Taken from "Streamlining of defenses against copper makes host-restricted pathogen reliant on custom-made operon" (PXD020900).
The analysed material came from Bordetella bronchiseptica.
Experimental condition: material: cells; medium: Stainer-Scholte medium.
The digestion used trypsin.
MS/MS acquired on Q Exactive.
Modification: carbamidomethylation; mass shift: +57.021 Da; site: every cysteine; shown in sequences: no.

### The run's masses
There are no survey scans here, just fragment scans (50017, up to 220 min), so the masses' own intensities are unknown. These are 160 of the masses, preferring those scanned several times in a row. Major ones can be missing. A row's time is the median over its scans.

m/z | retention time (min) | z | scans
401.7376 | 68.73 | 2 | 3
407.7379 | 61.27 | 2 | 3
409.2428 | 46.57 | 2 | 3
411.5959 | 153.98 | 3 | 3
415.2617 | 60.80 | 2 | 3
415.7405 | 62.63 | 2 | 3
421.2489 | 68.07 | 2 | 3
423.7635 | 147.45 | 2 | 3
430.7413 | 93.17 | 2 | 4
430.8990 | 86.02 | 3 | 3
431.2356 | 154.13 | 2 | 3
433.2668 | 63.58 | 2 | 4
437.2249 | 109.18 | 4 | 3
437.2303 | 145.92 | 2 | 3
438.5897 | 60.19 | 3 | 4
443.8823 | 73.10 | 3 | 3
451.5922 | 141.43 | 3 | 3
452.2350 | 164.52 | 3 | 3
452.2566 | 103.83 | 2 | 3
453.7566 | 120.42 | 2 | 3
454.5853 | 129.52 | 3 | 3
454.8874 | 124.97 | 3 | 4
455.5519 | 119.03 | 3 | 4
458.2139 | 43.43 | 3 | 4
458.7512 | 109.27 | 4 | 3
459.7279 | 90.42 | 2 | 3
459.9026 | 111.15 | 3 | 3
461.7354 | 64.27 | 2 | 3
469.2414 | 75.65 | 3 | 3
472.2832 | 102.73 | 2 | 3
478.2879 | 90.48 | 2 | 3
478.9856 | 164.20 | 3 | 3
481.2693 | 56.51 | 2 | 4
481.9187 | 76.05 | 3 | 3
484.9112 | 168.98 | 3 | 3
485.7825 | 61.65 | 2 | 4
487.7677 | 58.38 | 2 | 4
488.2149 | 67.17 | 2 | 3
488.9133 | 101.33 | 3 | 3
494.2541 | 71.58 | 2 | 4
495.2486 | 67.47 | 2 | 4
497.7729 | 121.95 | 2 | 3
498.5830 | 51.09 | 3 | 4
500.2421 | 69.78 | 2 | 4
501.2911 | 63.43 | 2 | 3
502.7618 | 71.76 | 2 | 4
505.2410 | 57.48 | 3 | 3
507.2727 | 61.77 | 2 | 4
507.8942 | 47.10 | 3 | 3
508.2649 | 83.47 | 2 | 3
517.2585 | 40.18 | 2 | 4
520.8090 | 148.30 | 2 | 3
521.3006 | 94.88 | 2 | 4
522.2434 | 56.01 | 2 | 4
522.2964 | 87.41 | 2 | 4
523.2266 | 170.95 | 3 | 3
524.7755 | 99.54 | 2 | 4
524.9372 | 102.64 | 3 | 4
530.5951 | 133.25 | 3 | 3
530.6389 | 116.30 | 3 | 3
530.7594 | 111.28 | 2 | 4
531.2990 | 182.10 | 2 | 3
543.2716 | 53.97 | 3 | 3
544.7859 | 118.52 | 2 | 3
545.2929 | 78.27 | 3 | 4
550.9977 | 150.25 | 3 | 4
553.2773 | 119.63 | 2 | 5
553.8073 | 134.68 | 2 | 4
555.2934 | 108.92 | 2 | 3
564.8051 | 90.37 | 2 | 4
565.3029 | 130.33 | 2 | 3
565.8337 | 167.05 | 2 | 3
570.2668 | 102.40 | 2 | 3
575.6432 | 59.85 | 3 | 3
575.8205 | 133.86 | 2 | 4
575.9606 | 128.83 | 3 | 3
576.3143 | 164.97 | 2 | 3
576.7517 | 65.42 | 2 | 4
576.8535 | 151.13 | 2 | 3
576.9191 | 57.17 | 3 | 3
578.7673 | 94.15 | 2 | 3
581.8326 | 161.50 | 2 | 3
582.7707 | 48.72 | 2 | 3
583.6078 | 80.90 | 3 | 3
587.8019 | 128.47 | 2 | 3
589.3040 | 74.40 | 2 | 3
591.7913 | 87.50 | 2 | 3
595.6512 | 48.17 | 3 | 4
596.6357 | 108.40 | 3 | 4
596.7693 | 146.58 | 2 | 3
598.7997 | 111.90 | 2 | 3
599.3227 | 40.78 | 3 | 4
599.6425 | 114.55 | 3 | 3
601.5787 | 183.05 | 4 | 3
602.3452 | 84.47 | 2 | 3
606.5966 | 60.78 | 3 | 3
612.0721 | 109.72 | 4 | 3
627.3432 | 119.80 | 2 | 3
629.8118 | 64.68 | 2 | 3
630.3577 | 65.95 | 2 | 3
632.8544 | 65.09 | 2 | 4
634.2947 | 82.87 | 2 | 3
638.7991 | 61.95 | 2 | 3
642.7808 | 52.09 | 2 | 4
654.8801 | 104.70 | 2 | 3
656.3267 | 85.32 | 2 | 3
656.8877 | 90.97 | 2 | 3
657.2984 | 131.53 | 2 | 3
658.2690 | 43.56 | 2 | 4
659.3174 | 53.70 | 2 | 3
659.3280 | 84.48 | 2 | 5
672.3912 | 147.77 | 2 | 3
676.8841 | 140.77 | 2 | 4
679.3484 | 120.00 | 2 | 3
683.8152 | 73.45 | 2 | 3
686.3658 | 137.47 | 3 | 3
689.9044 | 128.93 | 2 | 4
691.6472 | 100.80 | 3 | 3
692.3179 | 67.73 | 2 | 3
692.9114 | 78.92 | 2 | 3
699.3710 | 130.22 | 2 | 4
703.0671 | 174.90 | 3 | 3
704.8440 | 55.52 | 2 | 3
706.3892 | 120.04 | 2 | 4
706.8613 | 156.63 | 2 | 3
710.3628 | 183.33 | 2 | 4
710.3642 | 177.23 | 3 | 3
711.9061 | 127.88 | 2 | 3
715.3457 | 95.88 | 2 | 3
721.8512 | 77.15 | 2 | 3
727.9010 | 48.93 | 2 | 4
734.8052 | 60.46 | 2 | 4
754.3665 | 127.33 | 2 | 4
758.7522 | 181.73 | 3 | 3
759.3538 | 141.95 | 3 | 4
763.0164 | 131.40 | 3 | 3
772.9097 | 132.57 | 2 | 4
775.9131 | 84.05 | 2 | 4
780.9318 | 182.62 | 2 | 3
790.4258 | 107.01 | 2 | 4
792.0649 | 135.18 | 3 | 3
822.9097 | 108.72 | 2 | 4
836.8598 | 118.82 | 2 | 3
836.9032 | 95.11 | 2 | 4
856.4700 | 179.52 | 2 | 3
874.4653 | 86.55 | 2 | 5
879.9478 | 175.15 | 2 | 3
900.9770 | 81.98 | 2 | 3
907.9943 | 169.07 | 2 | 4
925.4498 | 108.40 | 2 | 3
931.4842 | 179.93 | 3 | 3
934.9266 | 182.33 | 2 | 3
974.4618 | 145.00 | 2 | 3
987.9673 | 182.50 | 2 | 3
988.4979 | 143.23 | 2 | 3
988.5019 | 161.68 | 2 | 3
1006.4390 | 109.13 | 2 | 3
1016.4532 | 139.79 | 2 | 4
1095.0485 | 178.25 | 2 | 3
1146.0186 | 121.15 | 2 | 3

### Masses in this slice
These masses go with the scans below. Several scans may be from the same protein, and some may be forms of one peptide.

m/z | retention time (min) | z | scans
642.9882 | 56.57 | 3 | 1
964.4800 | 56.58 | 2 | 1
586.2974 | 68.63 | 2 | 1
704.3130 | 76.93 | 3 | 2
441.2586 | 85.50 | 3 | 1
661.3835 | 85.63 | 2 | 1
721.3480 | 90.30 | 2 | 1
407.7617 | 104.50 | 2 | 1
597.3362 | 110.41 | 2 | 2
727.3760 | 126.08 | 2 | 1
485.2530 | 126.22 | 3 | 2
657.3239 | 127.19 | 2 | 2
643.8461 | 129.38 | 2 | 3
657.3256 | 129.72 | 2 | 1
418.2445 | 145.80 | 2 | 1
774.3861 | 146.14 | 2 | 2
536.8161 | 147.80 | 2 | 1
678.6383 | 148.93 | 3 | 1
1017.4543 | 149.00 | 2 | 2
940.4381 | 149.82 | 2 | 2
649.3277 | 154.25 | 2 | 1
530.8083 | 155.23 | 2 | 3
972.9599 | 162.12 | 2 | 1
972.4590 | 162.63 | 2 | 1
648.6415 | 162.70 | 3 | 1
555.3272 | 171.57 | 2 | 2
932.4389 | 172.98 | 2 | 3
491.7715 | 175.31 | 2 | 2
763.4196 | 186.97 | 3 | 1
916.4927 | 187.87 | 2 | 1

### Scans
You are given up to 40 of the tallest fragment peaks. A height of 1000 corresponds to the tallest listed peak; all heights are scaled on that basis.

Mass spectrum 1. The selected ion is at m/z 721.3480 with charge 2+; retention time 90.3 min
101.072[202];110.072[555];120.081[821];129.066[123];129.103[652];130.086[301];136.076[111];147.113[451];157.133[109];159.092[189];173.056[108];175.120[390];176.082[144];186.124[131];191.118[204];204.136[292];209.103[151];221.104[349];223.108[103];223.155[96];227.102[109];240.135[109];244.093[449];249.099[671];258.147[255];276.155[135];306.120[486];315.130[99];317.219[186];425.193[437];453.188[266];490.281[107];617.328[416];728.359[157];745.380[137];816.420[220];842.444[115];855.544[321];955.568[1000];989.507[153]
Fragment ions: y1 147.113, y2 276.155, y4 490.281, y7 842.444, y8 989.507, b2 249.099, b3 306.120, b4 453.188, y1-H2O 129.103, y1-NH3 130.086, y2-H2O 258.147, a2 221.104, a4 425.193, imm. Q 101.072, imm. H 110.072, imm. F 120.081
Hits:
#1 [-17.0265]-QHGFFSHQTLEK [0.99]
Protein: Cytochrome c oxidase, cbb3-type, subunit II (ccoO, A0ABR4R903)

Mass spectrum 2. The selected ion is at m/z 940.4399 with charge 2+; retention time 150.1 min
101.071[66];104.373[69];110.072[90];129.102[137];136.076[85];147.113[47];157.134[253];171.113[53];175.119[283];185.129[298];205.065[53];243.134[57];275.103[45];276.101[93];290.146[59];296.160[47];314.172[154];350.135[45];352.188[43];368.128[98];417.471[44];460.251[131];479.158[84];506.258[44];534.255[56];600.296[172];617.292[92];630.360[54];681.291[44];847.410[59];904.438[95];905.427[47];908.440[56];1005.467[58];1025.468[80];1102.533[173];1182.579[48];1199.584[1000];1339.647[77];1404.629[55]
Fragment ions: y1 175.119, y2 290.146, y4 460.251, y6 630.360, y8 847.410, y9 904.438, y11 1102.533, y12 1199.584, y12++ 600.296, b2 185.129, b3 314.172, b5 534.255, b6 681.291, y14-CH4SO 1339.647, b3-H2O 296.160, b6-CH4SO 617.292, a2 157.134, a5 506.258, precursor-CH4SO++ 908.440, internal GI 171.113, internal GM[+15.9949] 205.065, internal LE 243.134, internal EYG 350.135, internal YGM[+15.9949] 368.128, imm. Y 136.076
Hits:
#1 ALEYGM[+15.9949]PPTGGCGIGIDR [0.99]
Protein: Lysine--tRNA ligase (lysS, Q7WK46)

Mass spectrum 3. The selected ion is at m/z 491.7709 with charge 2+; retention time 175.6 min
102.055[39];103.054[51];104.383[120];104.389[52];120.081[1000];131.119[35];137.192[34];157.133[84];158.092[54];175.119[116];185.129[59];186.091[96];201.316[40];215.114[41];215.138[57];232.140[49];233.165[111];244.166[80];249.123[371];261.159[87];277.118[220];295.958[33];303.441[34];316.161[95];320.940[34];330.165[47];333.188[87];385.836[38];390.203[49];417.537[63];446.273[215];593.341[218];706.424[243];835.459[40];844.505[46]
Fragment ions: y1 175.119, y2 232.140, y3 333.188, y4 446.273, y5 593.341, y6 706.424, y7 835.459, b2 277.118, b3 390.203, y1-NH3 158.092, y2-NH3 215.114, y3-NH3 316.161, a2 249.123, internal IT 215.138, internal LF-CO 233.165, internal LF 261.159, imm. E 102.055, imm. F 120.081
Hits:
#1 FELFITGR [0.99]
Protein: Lysine--tRNA ligase (lysS, Q7WK46)

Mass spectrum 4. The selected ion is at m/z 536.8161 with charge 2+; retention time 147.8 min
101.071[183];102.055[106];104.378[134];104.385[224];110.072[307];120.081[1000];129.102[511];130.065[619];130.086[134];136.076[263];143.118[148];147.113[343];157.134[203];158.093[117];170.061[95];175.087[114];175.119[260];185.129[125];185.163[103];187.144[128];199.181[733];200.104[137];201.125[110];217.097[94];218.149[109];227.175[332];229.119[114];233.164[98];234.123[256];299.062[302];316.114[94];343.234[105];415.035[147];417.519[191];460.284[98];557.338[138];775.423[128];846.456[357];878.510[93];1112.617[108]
Fragment ions: y1 147.113, y4 460.284, y7 775.423, y8 846.456, b2 227.175, y1-H2O 129.102, y1-NH3 130.086, a2 199.181, internal DEA 316.114, imm. E 102.055
Hits:
#1 LLASLDEAIK [0.85]
Protein: TIGR00366 family protein (L490_4094, A0ABR4RJC8)

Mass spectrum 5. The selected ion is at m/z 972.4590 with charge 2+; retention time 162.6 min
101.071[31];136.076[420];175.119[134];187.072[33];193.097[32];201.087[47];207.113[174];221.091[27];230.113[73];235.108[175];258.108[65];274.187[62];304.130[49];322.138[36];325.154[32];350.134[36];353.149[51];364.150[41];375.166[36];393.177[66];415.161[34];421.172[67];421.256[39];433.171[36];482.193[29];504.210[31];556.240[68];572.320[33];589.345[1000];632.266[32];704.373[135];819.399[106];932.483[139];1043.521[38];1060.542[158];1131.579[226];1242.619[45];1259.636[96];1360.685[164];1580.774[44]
Fragment ions: y1 175.119, y2 274.187, y3 421.256, y5 589.345, y6 704.373, y7 819.399, y8 932.483, y9 1060.542, y10 1131.579, y11 1259.636, y12 1360.685, y14 1580.774, b2 235.108, b3 364.150, b4 421.172, y5-NH3 572.320, y9-NH3 1043.521, y11-NH3 1242.619, a2 207.113, a4 393.177, internal EG 187.072, internal GY-CO 193.097, internal AE 201.087, internal GY 221.091, internal TQ 230.113, internal AEG 258.108, internal GYT-H2O 304.130, internal GYT 322.138, internal EGY 350.134, imm. Q 101.071, imm. Y 136.076
Hits:
#1 YAEGYTQAQLDDPAFVR [0.99]
Protein: Lysine--tRNA ligase (lysS, Q7WK46)

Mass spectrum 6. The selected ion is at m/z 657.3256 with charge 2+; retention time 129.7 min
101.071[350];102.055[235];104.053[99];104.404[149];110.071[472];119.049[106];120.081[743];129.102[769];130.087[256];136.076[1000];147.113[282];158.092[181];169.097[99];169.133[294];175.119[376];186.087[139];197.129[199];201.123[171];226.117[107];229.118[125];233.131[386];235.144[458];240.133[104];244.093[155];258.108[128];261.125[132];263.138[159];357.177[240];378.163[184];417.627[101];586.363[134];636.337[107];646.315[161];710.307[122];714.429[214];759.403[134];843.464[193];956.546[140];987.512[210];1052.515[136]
Fragment ions: y1 175.119, y6 710.307, b2 263.138, b3 378.163, y1-NH3 158.092, y6-CH4SO 646.315, y7-CH4SO 759.403, y9-CH4SO 987.512, a2 235.144, imm. M 104.053, imm. Y 136.076
Hits:
#1 YVDLIM[+15.9949]TDATR [0.90]
Protein: Lysine--tRNA ligase (lysS, Q7WK46)

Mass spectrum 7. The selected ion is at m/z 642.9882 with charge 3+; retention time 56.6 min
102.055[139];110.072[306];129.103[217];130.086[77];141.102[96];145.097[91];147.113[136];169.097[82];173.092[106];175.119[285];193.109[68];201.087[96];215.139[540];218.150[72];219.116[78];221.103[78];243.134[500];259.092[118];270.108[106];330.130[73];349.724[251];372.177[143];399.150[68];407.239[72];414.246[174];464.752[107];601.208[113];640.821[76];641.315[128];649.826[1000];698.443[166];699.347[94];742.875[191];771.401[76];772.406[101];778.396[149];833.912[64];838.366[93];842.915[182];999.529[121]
Fragment ions: y1 175.119, y4 414.246, y6 698.443, y6++ 349.724, y7++ 407.239, y8++ 464.752, y12++ 649.826, y14++ 742.875, y15++ 778.396, y16++ 842.915, b2 243.134, b3 372.177, y12-H2O++ 640.821, y12-NH3++ 641.315, y16-H2O++ 833.912, a2 215.139, internal PA-CO 141.102, internal PA 169.097, internal EA-CO 173.092, internal EA 201.087, internal EE 259.092, internal EEA 330.130, internal PASDDD 601.208, imm. E 102.055
Hits:
#1 LEEASVPASDDDKRPAAR [0.99]
Protein: TIGR00366 family protein (L490_4094, A0ABR4RJC8)

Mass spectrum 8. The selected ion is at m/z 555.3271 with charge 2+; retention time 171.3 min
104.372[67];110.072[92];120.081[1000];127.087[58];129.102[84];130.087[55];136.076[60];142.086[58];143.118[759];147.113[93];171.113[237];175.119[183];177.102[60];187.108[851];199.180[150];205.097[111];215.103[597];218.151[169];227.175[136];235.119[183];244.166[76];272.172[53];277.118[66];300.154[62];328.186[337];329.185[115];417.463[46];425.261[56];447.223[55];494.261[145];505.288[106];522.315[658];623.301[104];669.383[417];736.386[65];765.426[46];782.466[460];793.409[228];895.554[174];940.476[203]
Fragment ions: y1 175.119, y3 425.261, y4 522.315, y5 669.383, y6 782.466, y7 895.554, b2 215.103, b3 328.186, y4-NH3 505.288, a2 187.108, internal IL-CO 199.180, internal IL 227.175, internal PH 235.119, imm. H 110.072, imm. F 120.081
Hits:
#1 DVILFPHLR [0.99]
Protein: Lysine--tRNA ligase (lysS, Q7WK46)
Looks chimeric with: AVFGLEFEAK/2 at m/z 555.79, with y1 147.113, b2 171.113, y2 218.151, y4 494.261, y5 623.301, y6 736.386, y7 793.409, y8 940.476

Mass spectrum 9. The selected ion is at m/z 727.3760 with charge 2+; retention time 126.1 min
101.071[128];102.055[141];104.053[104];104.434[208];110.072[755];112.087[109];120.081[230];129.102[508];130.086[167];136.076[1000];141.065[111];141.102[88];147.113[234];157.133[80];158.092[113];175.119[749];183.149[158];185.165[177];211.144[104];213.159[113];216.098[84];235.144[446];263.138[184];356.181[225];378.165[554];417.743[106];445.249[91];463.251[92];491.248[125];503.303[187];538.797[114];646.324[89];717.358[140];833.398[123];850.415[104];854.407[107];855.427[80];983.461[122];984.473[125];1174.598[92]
Compared with scan 6, this peptide measures about 140.10 Da heavier. Shared peaks include scan 6's b2, b3 and y1. Moved by the same mass: that scan's y6 to 850.415 (y7 here).
Fragment ions: y1 175.119, y4 503.303, y7 850.415, y9++ 538.797, b2 263.138, b3 378.165, b4 491.248, y1-NH3 158.092, y7-NH3 833.398, b6-H2O 717.358, a2 235.144, a4 463.251, imm. M 104.053, imm. R-NH3 112.087, imm. Y 136.076
Hits:
#1 YVDLIMTDATRR [0.99]
Protein: Lysine--tRNA ligase (lysS, Q7WK46)

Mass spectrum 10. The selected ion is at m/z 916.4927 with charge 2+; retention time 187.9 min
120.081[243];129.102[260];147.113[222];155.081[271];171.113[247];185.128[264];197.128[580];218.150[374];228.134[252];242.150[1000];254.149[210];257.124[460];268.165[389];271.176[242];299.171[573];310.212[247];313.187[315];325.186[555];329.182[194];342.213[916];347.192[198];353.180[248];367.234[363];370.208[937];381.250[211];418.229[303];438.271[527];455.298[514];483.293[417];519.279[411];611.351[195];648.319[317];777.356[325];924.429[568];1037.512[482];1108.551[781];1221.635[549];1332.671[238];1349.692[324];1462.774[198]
Fragment ions: y1 147.113, y2 218.150, y3 347.192, y4 418.229, y5 519.279, y6 648.319, y7 777.356, y8 924.429, y9 1037.512, y10 1108.551, y11 1221.635, y12 1349.692, y13 1462.774, b3 242.150, b4 299.171, b5 370.208, b6 483.293, b7 611.351, y1-H2O 129.102, y3-H2O 329.182, y12-NH3 1332.671, a4 271.176, a5 342.213, a6 455.298, internal GL 171.113, internal AL 185.128, internal GLG 228.134, internal ALQ 313.187, imm. F 120.081
Hits:
#1 AGLGALQLALFEETAEAK [0.99]
Protein: Lysine--tRNA ligase (lysS, Q7WK46)

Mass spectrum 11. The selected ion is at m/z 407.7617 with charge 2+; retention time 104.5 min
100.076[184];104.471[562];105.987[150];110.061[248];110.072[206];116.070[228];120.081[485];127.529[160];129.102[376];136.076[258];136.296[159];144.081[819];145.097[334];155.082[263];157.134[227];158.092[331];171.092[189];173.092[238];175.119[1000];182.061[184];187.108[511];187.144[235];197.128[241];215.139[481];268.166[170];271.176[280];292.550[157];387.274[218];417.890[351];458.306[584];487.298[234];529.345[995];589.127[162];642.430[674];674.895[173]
Fragment ions: y1 175.119, y3 387.274, y4 458.306, y5 529.345, y6 642.430, b2 173.092, y1-NH3 158.092, y2-NH3 271.176, b2-H2O 155.082, b3-H2O 268.166, a2 145.097, internal TL-CO 187.144, internal TL-H2O 197.128, internal TL 215.139
Hits:
#1 ATLAAVLR [0.99]
Protein: Molybdopterin-binding domain protein (L490_3797, A0ABR4RC32)

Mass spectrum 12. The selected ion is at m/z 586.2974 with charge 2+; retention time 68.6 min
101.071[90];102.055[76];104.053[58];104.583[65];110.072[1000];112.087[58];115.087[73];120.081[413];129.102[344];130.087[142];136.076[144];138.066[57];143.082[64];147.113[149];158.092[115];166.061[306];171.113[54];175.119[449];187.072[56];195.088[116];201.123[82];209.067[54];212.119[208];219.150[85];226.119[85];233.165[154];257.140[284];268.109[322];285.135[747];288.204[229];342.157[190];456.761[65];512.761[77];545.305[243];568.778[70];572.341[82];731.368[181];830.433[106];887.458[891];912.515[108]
Fragment ions: y1 175.119, y2 288.204, y4 545.305, y6 731.368, y7 830.433, y8 887.458, y9++ 512.761, b2 285.135, b3 342.157, y1-NH3 158.092, a2 257.140, internal VA 171.113, internal AD 187.072, internal HG 195.088, imm. Q 101.071, imm. E 102.055, imm. H 110.072, imm. R-NH3 112.087, imm. F 120.081
Hits:
#1 FHGVADQELR [0.99]
Protein: Lysine--tRNA ligase (lysS, Q7WK46)

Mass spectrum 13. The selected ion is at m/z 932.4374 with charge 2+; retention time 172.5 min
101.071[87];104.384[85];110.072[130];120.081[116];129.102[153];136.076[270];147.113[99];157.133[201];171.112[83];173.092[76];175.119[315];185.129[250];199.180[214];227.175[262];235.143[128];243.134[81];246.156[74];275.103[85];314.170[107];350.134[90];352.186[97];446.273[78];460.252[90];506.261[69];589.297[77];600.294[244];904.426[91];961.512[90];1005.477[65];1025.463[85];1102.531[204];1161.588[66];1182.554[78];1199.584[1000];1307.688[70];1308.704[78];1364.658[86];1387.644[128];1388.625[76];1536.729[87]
Relative to scan 2, this peptide measures about 16.00 Da lighter. Shared peaks include that scan's b2, b3, y1, y4, y9, y11, y12 and y12++.
Fragment ions: y1 175.119, y4 460.252, y9 904.426, y10 1005.477, y11 1102.531, y12 1199.584, y12++ 600.294, y14 1387.644, b2 185.129, b3 314.170, y12-NH3 1182.554, a2 157.133, internal GI 171.112, internal LE 243.134, internal EYG 350.134, imm. Y 136.076
Hits:
#1 ALEYGMPPTGGCGIGIDR [0.99]
Protein: Lysine--tRNA ligase (lysS, Q7WK46)

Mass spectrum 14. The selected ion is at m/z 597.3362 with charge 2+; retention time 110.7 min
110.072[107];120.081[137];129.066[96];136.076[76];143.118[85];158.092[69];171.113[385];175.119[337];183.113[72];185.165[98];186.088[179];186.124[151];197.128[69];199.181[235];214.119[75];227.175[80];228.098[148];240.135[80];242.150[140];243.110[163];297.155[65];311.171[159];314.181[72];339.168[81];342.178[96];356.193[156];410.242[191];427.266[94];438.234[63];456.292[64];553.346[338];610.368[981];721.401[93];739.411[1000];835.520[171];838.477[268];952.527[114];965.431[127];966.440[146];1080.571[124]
Fragment ions: y1 175.119, y4 456.292, y5 553.346, y6 610.368, y7 739.411, y8 838.477, y9 952.527, y11 1080.571, b2 171.113, b3 242.150, b4 356.193, y1-NH3 158.092, y7-H2O 721.401, b4-NH3 339.168, b5-NH3 438.234, a2 143.118, internal GA 129.066, internal AN 186.088, internal NV-CO 186.124, internal NV 214.119, internal GAN 243.110, internal GANV 342.178
Hits:
#1 LGANVEGPPLAR [0.99]
Protein: Lysine--tRNA ligase (lysS, Q7WK46)

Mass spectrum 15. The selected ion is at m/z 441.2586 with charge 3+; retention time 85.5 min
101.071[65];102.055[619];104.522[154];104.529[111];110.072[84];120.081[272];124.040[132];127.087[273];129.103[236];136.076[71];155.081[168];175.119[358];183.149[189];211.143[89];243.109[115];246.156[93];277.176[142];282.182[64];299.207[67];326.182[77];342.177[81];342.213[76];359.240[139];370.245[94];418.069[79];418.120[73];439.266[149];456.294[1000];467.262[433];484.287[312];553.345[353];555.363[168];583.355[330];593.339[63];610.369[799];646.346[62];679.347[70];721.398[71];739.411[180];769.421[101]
Against scan 14, this peptide measures about 128.10 Da heavier. Recurring here: that scan's y1, y4, y5, y6 and y7. Moved by the same mass: that scan's b2 to 299.207 (b3 here), b3 to 370.245 (b4 here), b4 to 484.287 (b5 here).
Fragment ions: y1 175.119, y2 246.156, y3 359.240, y4 456.294, y5 553.345, y5++ 277.176, y6 610.369, y7 739.411, b3 299.207, b4 370.245, b5 484.287, b6 583.355, b8 769.421, y3-NH3 342.213, y4-NH3 439.266, y6-NH3 593.339, y7-H2O 721.398, b3-NH3 282.182, b5-NH3 467.262, a6 555.363, internal GP-CO 127.087, internal GP 155.081, internal PL-CO 183.149, internal PL 211.143, internal GAN 243.109, internal GANV 342.177, imm. E 102.055
Hits:
#1 KLGANVEGPPLAR [0.99]
Protein: Lysine--tRNA ligase (lysS, Q7WK46)

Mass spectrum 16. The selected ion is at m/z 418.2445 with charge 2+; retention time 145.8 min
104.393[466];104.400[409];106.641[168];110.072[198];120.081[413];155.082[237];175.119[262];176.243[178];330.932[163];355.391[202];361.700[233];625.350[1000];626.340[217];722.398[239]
Fragment ions: y1 175.119, y5 625.350, y6 722.398, y6++ 361.700, internal PG 155.082, imm. F 120.081
Hits:
#1 IPGFFVR [0.75]
Protein: Molybdopterin-binding domain protein (L490_3797, A0ABR4RC32), if the peptide is right

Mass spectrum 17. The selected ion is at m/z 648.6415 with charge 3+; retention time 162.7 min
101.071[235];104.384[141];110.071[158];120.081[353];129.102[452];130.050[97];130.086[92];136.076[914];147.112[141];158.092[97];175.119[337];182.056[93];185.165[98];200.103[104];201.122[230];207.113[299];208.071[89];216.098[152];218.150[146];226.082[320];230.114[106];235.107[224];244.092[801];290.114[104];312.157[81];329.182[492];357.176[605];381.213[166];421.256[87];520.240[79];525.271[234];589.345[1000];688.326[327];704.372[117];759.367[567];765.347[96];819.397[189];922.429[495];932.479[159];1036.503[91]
Same neutral mass as scan 5, in a different charge state and at about the same time. Shared peaks include scan 5's b2, y1, y3, y5, y6, y7 and y8.
Fragment ions: y1 175.119, y3 421.256, y5 589.345, y6 704.372, y7 819.397, y8 932.479, b2 235.107, y1-NH3 158.092, a2 207.113, internal QLD 357.176, imm. Q 101.071, imm. F 120.081, imm. Y 136.076
Hits:
#1 YAEGYTQAQLDDPAFVR [0.90]
Protein: Lysine--tRNA ligase (lysS, Q7WK46)

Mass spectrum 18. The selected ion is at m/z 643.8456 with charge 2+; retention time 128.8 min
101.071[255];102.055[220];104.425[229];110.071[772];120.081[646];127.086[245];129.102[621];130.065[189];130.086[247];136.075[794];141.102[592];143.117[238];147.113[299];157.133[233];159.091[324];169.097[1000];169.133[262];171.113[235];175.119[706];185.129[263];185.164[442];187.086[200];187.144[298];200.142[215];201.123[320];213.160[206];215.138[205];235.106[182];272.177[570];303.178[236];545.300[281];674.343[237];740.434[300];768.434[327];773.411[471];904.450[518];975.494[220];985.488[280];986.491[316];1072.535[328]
Fragment ions: y1 175.119, y2 303.178, y4 545.300, y5 674.343, y6 773.411, y7 904.450, y8 975.494, y9 1072.535, b2 215.138, a2 187.144, imm. Q 101.071, imm. E 102.055
Hits:
#1 ITPAMVEIEQR [0.99]
Protein: Molybdopterin-binding domain protein (L490_3797, A0ABR4RC32)

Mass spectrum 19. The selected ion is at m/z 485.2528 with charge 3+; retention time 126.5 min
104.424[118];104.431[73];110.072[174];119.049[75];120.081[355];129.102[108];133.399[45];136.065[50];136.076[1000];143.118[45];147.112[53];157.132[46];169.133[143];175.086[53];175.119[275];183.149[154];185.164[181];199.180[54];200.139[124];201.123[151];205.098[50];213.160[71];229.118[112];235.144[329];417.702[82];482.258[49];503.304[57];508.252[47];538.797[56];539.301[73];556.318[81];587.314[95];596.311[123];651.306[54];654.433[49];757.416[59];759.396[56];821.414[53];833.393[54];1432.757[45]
Same neutral mass as scan 9, in a different charge state and at about the same time. The peaks in common include scan 9's y1, y4 and y9++.
Fragment ions: y1 175.119, y4 503.304, y8++ 482.258, y9++ 538.797, y10++ 596.311, y7-NH3 833.393, y10-H2O++ 587.314, a2 235.144, internal DL-CO 201.123, internal DL 229.118, imm. Y 136.076, y9++ isotope 539.301
Hits:
#1 YVDLIMTDATRR [0.90]
Protein: Lysine--tRNA ligase (lysS, Q7WK46)

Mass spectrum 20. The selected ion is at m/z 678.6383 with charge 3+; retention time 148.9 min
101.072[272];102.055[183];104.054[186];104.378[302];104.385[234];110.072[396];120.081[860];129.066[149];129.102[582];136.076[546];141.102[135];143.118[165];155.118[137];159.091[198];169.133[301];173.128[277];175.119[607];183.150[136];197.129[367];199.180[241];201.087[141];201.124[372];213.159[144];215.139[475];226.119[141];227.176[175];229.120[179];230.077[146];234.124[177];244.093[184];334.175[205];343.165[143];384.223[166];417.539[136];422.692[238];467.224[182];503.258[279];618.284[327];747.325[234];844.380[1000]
Fragment ions: y1 175.119, y4 503.258, y5 618.284, y6 747.325, y7 844.380, y7++ 422.692, b5-H2O 467.224, a1 102.055, a2 215.139, imm. Q 101.072, imm. F 120.081
Hits:
#1 EIANGFSELNDPEDQAER [0.90]
Protein: Lysine--tRNA ligase (lysS, Q7WK46)

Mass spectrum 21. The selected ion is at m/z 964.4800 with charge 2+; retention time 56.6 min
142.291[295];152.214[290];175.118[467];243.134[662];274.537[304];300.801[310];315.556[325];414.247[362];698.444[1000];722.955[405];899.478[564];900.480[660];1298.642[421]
Fragment ions: y1 175.118, y4 414.247, y6 698.444, y12 1298.642, b2 243.134
Hits:
#1 LEEASVPASDDDKRPAAR as its M+1 isotope [0.90]
Protein: TIGR00366 family protein (L490_4094, A0ABR4RJC8)

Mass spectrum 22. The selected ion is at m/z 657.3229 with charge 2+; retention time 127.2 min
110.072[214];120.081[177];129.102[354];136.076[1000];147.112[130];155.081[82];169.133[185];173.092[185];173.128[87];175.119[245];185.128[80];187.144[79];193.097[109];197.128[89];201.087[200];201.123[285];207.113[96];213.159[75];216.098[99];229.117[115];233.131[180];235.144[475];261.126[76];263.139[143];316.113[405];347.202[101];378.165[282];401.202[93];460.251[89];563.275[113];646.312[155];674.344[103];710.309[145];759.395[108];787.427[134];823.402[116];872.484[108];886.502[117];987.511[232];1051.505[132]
Same precursor as scan 6, but 3 min earlier. Recurring here: that scan's b2, b3, y1 and y6.
Fragment ions: y1 175.119, y3 347.202, y5 563.275, y6 710.309, y7 823.402, y9 1051.505, b2 263.139, b3 378.165, y6-CH4SO 646.312, y7-CH4SO 759.395, y8-CH4SO 872.484, y9-CH4SO 987.511, a2 235.144, imm. Y 136.076
Hits:
#1 YVDLIM[+15.9949]TDATR [0.99]
Protein: Lysine--tRNA ligase (lysS, Q7WK46)

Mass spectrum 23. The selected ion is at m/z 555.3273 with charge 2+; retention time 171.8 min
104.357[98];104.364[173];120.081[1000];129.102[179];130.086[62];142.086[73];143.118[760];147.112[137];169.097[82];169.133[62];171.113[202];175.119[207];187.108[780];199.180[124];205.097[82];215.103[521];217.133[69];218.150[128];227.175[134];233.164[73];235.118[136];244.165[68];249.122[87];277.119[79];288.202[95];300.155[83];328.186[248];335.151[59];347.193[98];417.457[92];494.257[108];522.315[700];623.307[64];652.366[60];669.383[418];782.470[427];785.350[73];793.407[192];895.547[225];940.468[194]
The same precursor as scan 8. Recurring here: scan 8's b2, b3, y1, y4, y5, y6 and y7.
Fragment ions: y1 175.119, y2 288.202, y4 522.315, y5 669.383, y6 782.470, y7 895.547, b2 215.103, b3 328.186, a2 187.108, internal IL-CO 199.180, internal IL 227.175, internal PH 235.118, imm. F 120.081
Hits:
#1 DVILFPHLR [0.99]
Protein: Lysine--tRNA ligase (lysS, Q7WK46)
Looks chimeric with: AVFGLEFEAK/2 at m/z 555.79, with y1 147.112, b2 171.113, y2 218.150, y3 347.193, y4 494.257, y5 623.307, y7 793.407

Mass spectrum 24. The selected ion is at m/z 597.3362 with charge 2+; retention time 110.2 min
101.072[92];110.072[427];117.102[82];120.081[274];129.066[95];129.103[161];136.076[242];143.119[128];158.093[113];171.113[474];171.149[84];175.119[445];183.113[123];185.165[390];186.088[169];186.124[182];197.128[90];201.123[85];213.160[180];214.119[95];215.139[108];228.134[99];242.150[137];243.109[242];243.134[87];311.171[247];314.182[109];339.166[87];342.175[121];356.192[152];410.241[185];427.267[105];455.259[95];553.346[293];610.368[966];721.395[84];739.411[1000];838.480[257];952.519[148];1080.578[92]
The same precursor as scan 14. Shared peaks include that scan's b4, y1, y5, y6, y7, y8, y9 and y11.
Fragment ions: y1 175.119, y5 553.346, y6 610.368, y7 739.411, y8 838.480, y9 952.519, y11 1080.578, b2 171.113, b3 242.150, b4 356.192, b5 455.259, y1-NH3 158.093, y7-H2O 721.395, b4-NH3 339.166, a2 143.119, a5 427.267, internal GA-CO 101.072, internal GA 129.066, internal AN 186.088, internal NV-CO 186.124, internal NV 214.119, internal GAN 243.109, internal GANV 342.175
Hits:
#1 LGANVEGPPLAR [0.99]
Protein: Lysine--tRNA ligase (lysS, Q7WK46)

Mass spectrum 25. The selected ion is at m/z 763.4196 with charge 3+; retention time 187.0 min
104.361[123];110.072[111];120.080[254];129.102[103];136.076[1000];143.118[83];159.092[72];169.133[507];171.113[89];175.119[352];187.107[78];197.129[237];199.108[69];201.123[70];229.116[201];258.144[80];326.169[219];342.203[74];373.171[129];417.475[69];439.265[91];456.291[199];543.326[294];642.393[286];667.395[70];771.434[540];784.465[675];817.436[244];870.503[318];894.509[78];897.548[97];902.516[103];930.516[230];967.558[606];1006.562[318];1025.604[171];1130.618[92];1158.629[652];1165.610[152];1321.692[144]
Fragment ions: y1 175.119, y4 456.291, y5 543.326, y6 642.393, y7 771.434, y8 870.503, y9 967.558, y10 1130.618, b6 817.436, b7 930.516, b9 1158.629, b10 1321.692, y4-NH3 439.265, internal PV-CO 169.133, internal PT-CO 171.113, internal VS 187.107, internal PV 197.129, internal PT 199.108, internal PVE 326.169, internal IID 342.203, imm. Y 136.076, imm. W 159.092
Hits:
#1 LWRPTYIIDYPVEVSPLAR [0.99]
Protein: Lysine--tRNA ligase (lysS, Q7WK46)

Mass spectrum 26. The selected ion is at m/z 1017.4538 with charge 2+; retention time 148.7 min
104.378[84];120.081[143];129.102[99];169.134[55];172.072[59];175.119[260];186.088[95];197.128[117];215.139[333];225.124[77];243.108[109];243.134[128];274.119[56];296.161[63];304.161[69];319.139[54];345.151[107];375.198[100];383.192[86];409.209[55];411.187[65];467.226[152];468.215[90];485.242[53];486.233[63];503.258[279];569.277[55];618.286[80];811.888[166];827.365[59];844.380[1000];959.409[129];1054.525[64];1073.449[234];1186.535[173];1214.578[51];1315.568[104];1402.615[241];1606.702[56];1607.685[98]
Same neutral mass as scan 20, at another charge and at about the same time. Recurring here: scan 20's y1, y4, y5 and y7.
Fragment ions: y1 175.119, y2 304.161, y3 375.198, y4 503.258, y5 618.286, y7 844.380, y8 959.409, y9 1073.449, y10 1186.535, y11 1315.568, y12 1402.615, y14 1606.702, b2 243.134, y4-NH3 486.233, b2-H2O 225.124, b3-H2O 296.161, b4-NH3 411.187, b5-H2O 467.226, b5-NH3 468.215, a2 215.139, internal NG 172.072, internal AN 186.088, internal ANG 243.108, internal NGF 319.139, imm. F 120.081
Hits:
#1 EIANGFSELNDPEDQAER [0.99]
Protein: Lysine--tRNA ligase (lysS, Q7WK46)

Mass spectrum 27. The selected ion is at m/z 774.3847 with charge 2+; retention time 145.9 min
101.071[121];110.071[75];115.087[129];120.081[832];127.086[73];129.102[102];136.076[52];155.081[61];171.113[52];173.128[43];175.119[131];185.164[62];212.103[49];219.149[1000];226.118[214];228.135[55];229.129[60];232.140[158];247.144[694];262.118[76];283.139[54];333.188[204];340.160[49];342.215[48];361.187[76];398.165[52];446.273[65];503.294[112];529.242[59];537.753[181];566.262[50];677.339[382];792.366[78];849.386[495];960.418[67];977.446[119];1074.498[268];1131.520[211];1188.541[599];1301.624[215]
Fragment ions: y1 175.119, y2 232.140, y6 677.339, y7 792.366, imm. Q 101.071
Hits:
#1 [+42.0106]-MAARRQDM[+15.9949]LGQGR [0.85]
Protein: FAD binding domain protein (L490_0329, A0ABR4R7F4)

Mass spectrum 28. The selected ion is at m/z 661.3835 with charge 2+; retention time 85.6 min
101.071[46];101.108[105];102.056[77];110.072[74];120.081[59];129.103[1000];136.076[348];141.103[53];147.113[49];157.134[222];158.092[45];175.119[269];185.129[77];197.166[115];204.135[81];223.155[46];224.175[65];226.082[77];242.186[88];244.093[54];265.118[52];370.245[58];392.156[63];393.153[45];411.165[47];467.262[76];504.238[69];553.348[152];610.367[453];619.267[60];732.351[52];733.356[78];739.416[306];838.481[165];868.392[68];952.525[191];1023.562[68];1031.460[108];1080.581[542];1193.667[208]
The same neutral mass as scan 15, at another charge and at about the same time. The peaks in common include scan 15's b4, y1, y5, y6 and y7.
Fragment ions: y1 175.119, y5 553.348, y6 610.367, y7 739.416, y8 838.481, y9 952.525, y10 1023.562, y11 1080.581, y12 1193.667, b2 242.186, b4 370.245, y1-NH3 158.092, b2-H2O 224.175, b5-NH3 467.262, a1 101.108, internal LA-CO 157.134, internal LA 185.129, imm. E 102.056
Hits:
#1 KLGANVEGPPLAR [0.99]
Protein: Lysine--tRNA ligase (lysS, Q7WK46)

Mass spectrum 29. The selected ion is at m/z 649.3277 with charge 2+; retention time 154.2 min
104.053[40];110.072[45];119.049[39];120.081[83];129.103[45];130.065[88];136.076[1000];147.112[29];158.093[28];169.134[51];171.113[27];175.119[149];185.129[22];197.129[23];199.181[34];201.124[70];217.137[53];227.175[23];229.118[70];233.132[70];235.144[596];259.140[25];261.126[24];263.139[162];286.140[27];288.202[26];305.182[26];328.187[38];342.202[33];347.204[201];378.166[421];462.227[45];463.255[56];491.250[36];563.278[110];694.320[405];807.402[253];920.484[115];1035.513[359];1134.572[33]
Relative to scan 22, this peptide measures about 15.99 Da lighter. Shared peaks include that scan's b2, b3, y1, y3 and y5. Shifted by that mass: that scan's y6 to 694.320, y7 to 807.402, y9 to 1035.513.
Fragment ions: y1 175.119, y3 347.204, y4 462.227, y5 563.278, y6 694.320, y7 807.402, y8 920.484, y9 1035.513, y10 1134.572, b2 263.139, b3 378.166, b4 491.250, y1-NH3 158.093, y2-NH3 259.140, a2 235.144, a4 463.255, internal LI-CO 199.181, internal DL-CO 201.124, internal LI 227.175, internal DL 229.118, internal VDL 328.187, internal DLI 342.202, imm. M 104.053, imm. Y 136.076
Hits:
#1 YVDLIMTDATR [0.99]
Protein: Lysine--tRNA ligase (lysS, Q7WK46)

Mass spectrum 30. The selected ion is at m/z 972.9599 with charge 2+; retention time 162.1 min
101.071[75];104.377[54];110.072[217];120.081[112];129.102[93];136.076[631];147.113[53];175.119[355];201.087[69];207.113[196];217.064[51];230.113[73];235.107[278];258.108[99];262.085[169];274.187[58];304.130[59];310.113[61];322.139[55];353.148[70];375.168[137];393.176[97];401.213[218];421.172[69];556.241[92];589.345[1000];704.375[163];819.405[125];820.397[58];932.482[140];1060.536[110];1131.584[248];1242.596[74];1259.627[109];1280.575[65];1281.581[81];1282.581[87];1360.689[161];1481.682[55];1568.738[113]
Fragment ions: y1 175.119, y2 274.187, y5 589.345, y6 704.375, y7 819.405, y8 932.482, y9 1060.536, y10 1131.584, y11 1259.627, y12 1360.689, b2 235.107, b4 421.172, y11-NH3 1242.596, a2 207.113, a4 393.176, internal AE 201.087, internal TQ 230.113, internal AEG 258.108, internal GYT-H2O 304.130, internal GYT 322.139, imm. Q 101.071, imm. F 120.081, imm. Y 136.076
Hits:
#1 YAEGYTQAQLDDPAFVR as its M+1 isotope [0.99]
Protein: Lysine--tRNA ligase (lysS, Q7WK46)

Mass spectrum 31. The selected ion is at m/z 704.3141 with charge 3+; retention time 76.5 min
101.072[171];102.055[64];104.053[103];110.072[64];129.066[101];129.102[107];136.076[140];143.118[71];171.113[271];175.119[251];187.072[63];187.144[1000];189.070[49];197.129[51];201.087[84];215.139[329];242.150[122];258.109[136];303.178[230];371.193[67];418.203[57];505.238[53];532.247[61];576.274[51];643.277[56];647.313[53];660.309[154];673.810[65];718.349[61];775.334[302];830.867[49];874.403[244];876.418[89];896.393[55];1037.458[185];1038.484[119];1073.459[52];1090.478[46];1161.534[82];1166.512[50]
Fragment ions: none made
Hits: no reliable match
Some peaks fit a peptide that may have been co-isolated: LGAEYVDQNDQR/2 at m/z 704.33, with b2 171.113, y1 175.119, b3 242.150, y2 303.178, b4 371.193, y3 418.203, y4 532.247, y5 660.309, y6 775.334, y7 874.403, y8 1037.458, y9 1166.512

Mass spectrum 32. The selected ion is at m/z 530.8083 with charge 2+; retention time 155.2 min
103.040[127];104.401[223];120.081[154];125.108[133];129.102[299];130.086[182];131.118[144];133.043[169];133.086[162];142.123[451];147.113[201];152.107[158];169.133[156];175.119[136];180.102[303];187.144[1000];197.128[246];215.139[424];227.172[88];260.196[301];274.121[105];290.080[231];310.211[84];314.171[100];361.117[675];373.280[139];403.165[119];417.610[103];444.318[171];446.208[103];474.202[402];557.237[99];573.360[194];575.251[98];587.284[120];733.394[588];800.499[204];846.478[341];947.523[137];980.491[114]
Fragment ions: y1 147.113, y2 260.196, y3 373.280, y4 444.318, y5 573.360, y6 733.394, y7 846.478, y8 947.523, b2 215.139, y1-H2O 129.102, y1-NH3 130.086, b2-H2O 197.128, b3-H2O 310.211, a2 187.144, internal IC 274.121, internal CE 290.080, internal EAI 314.171, internal CEA 361.117, internal ICE 403.165, internal ICEA 474.202, imm. C(cam) 133.043
Hits:
#1 LTICEAILK [0.99]
Protein: Lysine--tRNA ligase (lysS, Q7WK46)

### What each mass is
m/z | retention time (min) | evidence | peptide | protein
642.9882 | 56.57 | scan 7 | LEEASVPASDDDKRPAAR | TIGR00366 family protein (A0ABR4RJC8)
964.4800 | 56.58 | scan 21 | LEEASVPASDDDKRPAAR as its M+1 isotope | TIGR00366 family protein (A0ABR4RJC8)
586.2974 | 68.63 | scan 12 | FHGVADQELR | lysS
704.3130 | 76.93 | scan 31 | no label | -
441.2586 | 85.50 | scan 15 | KLGANVEGPPLAR | lysS
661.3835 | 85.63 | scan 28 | KLGANVEGPPLAR | lysS
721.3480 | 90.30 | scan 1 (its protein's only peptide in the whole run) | [-17.0265]-QHGFFSHQTLEK | ccoO (rests on one peptide)
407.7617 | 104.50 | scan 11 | ATLAAVLR | Molybdopterin-binding domain protein (A0ABR4RC32)
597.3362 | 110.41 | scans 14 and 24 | LGANVEGPPLAR | lysS
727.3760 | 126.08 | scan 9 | YVDLIMTDATRR | lysS
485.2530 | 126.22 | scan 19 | YVDLIMTDATRR | lysS
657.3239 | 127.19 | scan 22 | YVDLIM[+15.9949]TDATR | lysS
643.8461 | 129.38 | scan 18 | ITPAMVEIEQR | Molybdopterin-binding domain protein (A0ABR4RC32)
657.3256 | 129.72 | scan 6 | YVDLIM[+15.9949]TDATR | lysS
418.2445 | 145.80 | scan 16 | IPGFFVR (uncertain) | Molybdopterin-binding domain protein (A0ABR4RC32), if the peptide is right
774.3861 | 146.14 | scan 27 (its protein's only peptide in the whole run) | [+42.0106]-MAARRQDM[+15.9949]LGQGR | FAD binding domain protein (A0ABR4R7F4) (rests on one peptide)
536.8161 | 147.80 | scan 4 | LLASLDEAIK | TIGR00366 family protein (A0ABR4RJC8)
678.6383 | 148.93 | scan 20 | EIANGFSELNDPEDQAER | lysS
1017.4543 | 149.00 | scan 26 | EIANGFSELNDPEDQAER | lysS
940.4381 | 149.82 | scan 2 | ALEYGM[+15.9949]PPTGGCGIGIDR | lysS
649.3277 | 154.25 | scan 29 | YVDLIMTDATR | lysS
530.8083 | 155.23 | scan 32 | LTICEAILK | lysS
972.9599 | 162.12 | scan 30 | YAEGYTQAQLDDPAFVR as its M+1 isotope | lysS
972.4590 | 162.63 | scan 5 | YAEGYTQAQLDDPAFVR | lysS
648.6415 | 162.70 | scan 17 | YAEGYTQAQLDDPAFVR | lysS
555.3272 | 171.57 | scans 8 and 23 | DVILFPHLR | lysS
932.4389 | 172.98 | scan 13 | ALEYGMPPTGGCGIGIDR | lysS
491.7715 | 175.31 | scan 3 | FELFITGR | lysS
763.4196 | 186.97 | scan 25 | LWRPTYIIDYPVEVSPLAR | lysS
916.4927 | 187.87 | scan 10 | AGLGALQLALFEETAEAK | lysS

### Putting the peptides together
- Scans 2, 3, 5, 6, 8, 9, 10, 12, 13, 14, 15, 17, 19, 20, 22, 23, 24, 25, 26, 28, 29, 30 and 32: 13 peptides of Lysine--tRNA ligase (lysS, Q7WK46). These scans cover residues 154-163, 168-179, 324-349, 354-403, 415-440, 465-482 and 495-503 of its 506 residues.
- Scans 4, 7 and 21: 2 peptides of TIGR00366 family protein (L490_4094, A0ABR4RJC8). These scans cover residues 219-236 and 289-298 of its 437 residues.
- Scans 11 and 18: 2 peptides of Molybdopterin-binding domain protein (L490_3797, A0ABR4RC32). These scans cover residues 53-60 and 204-214 of its 270 residues. Scan 16 may belong here too.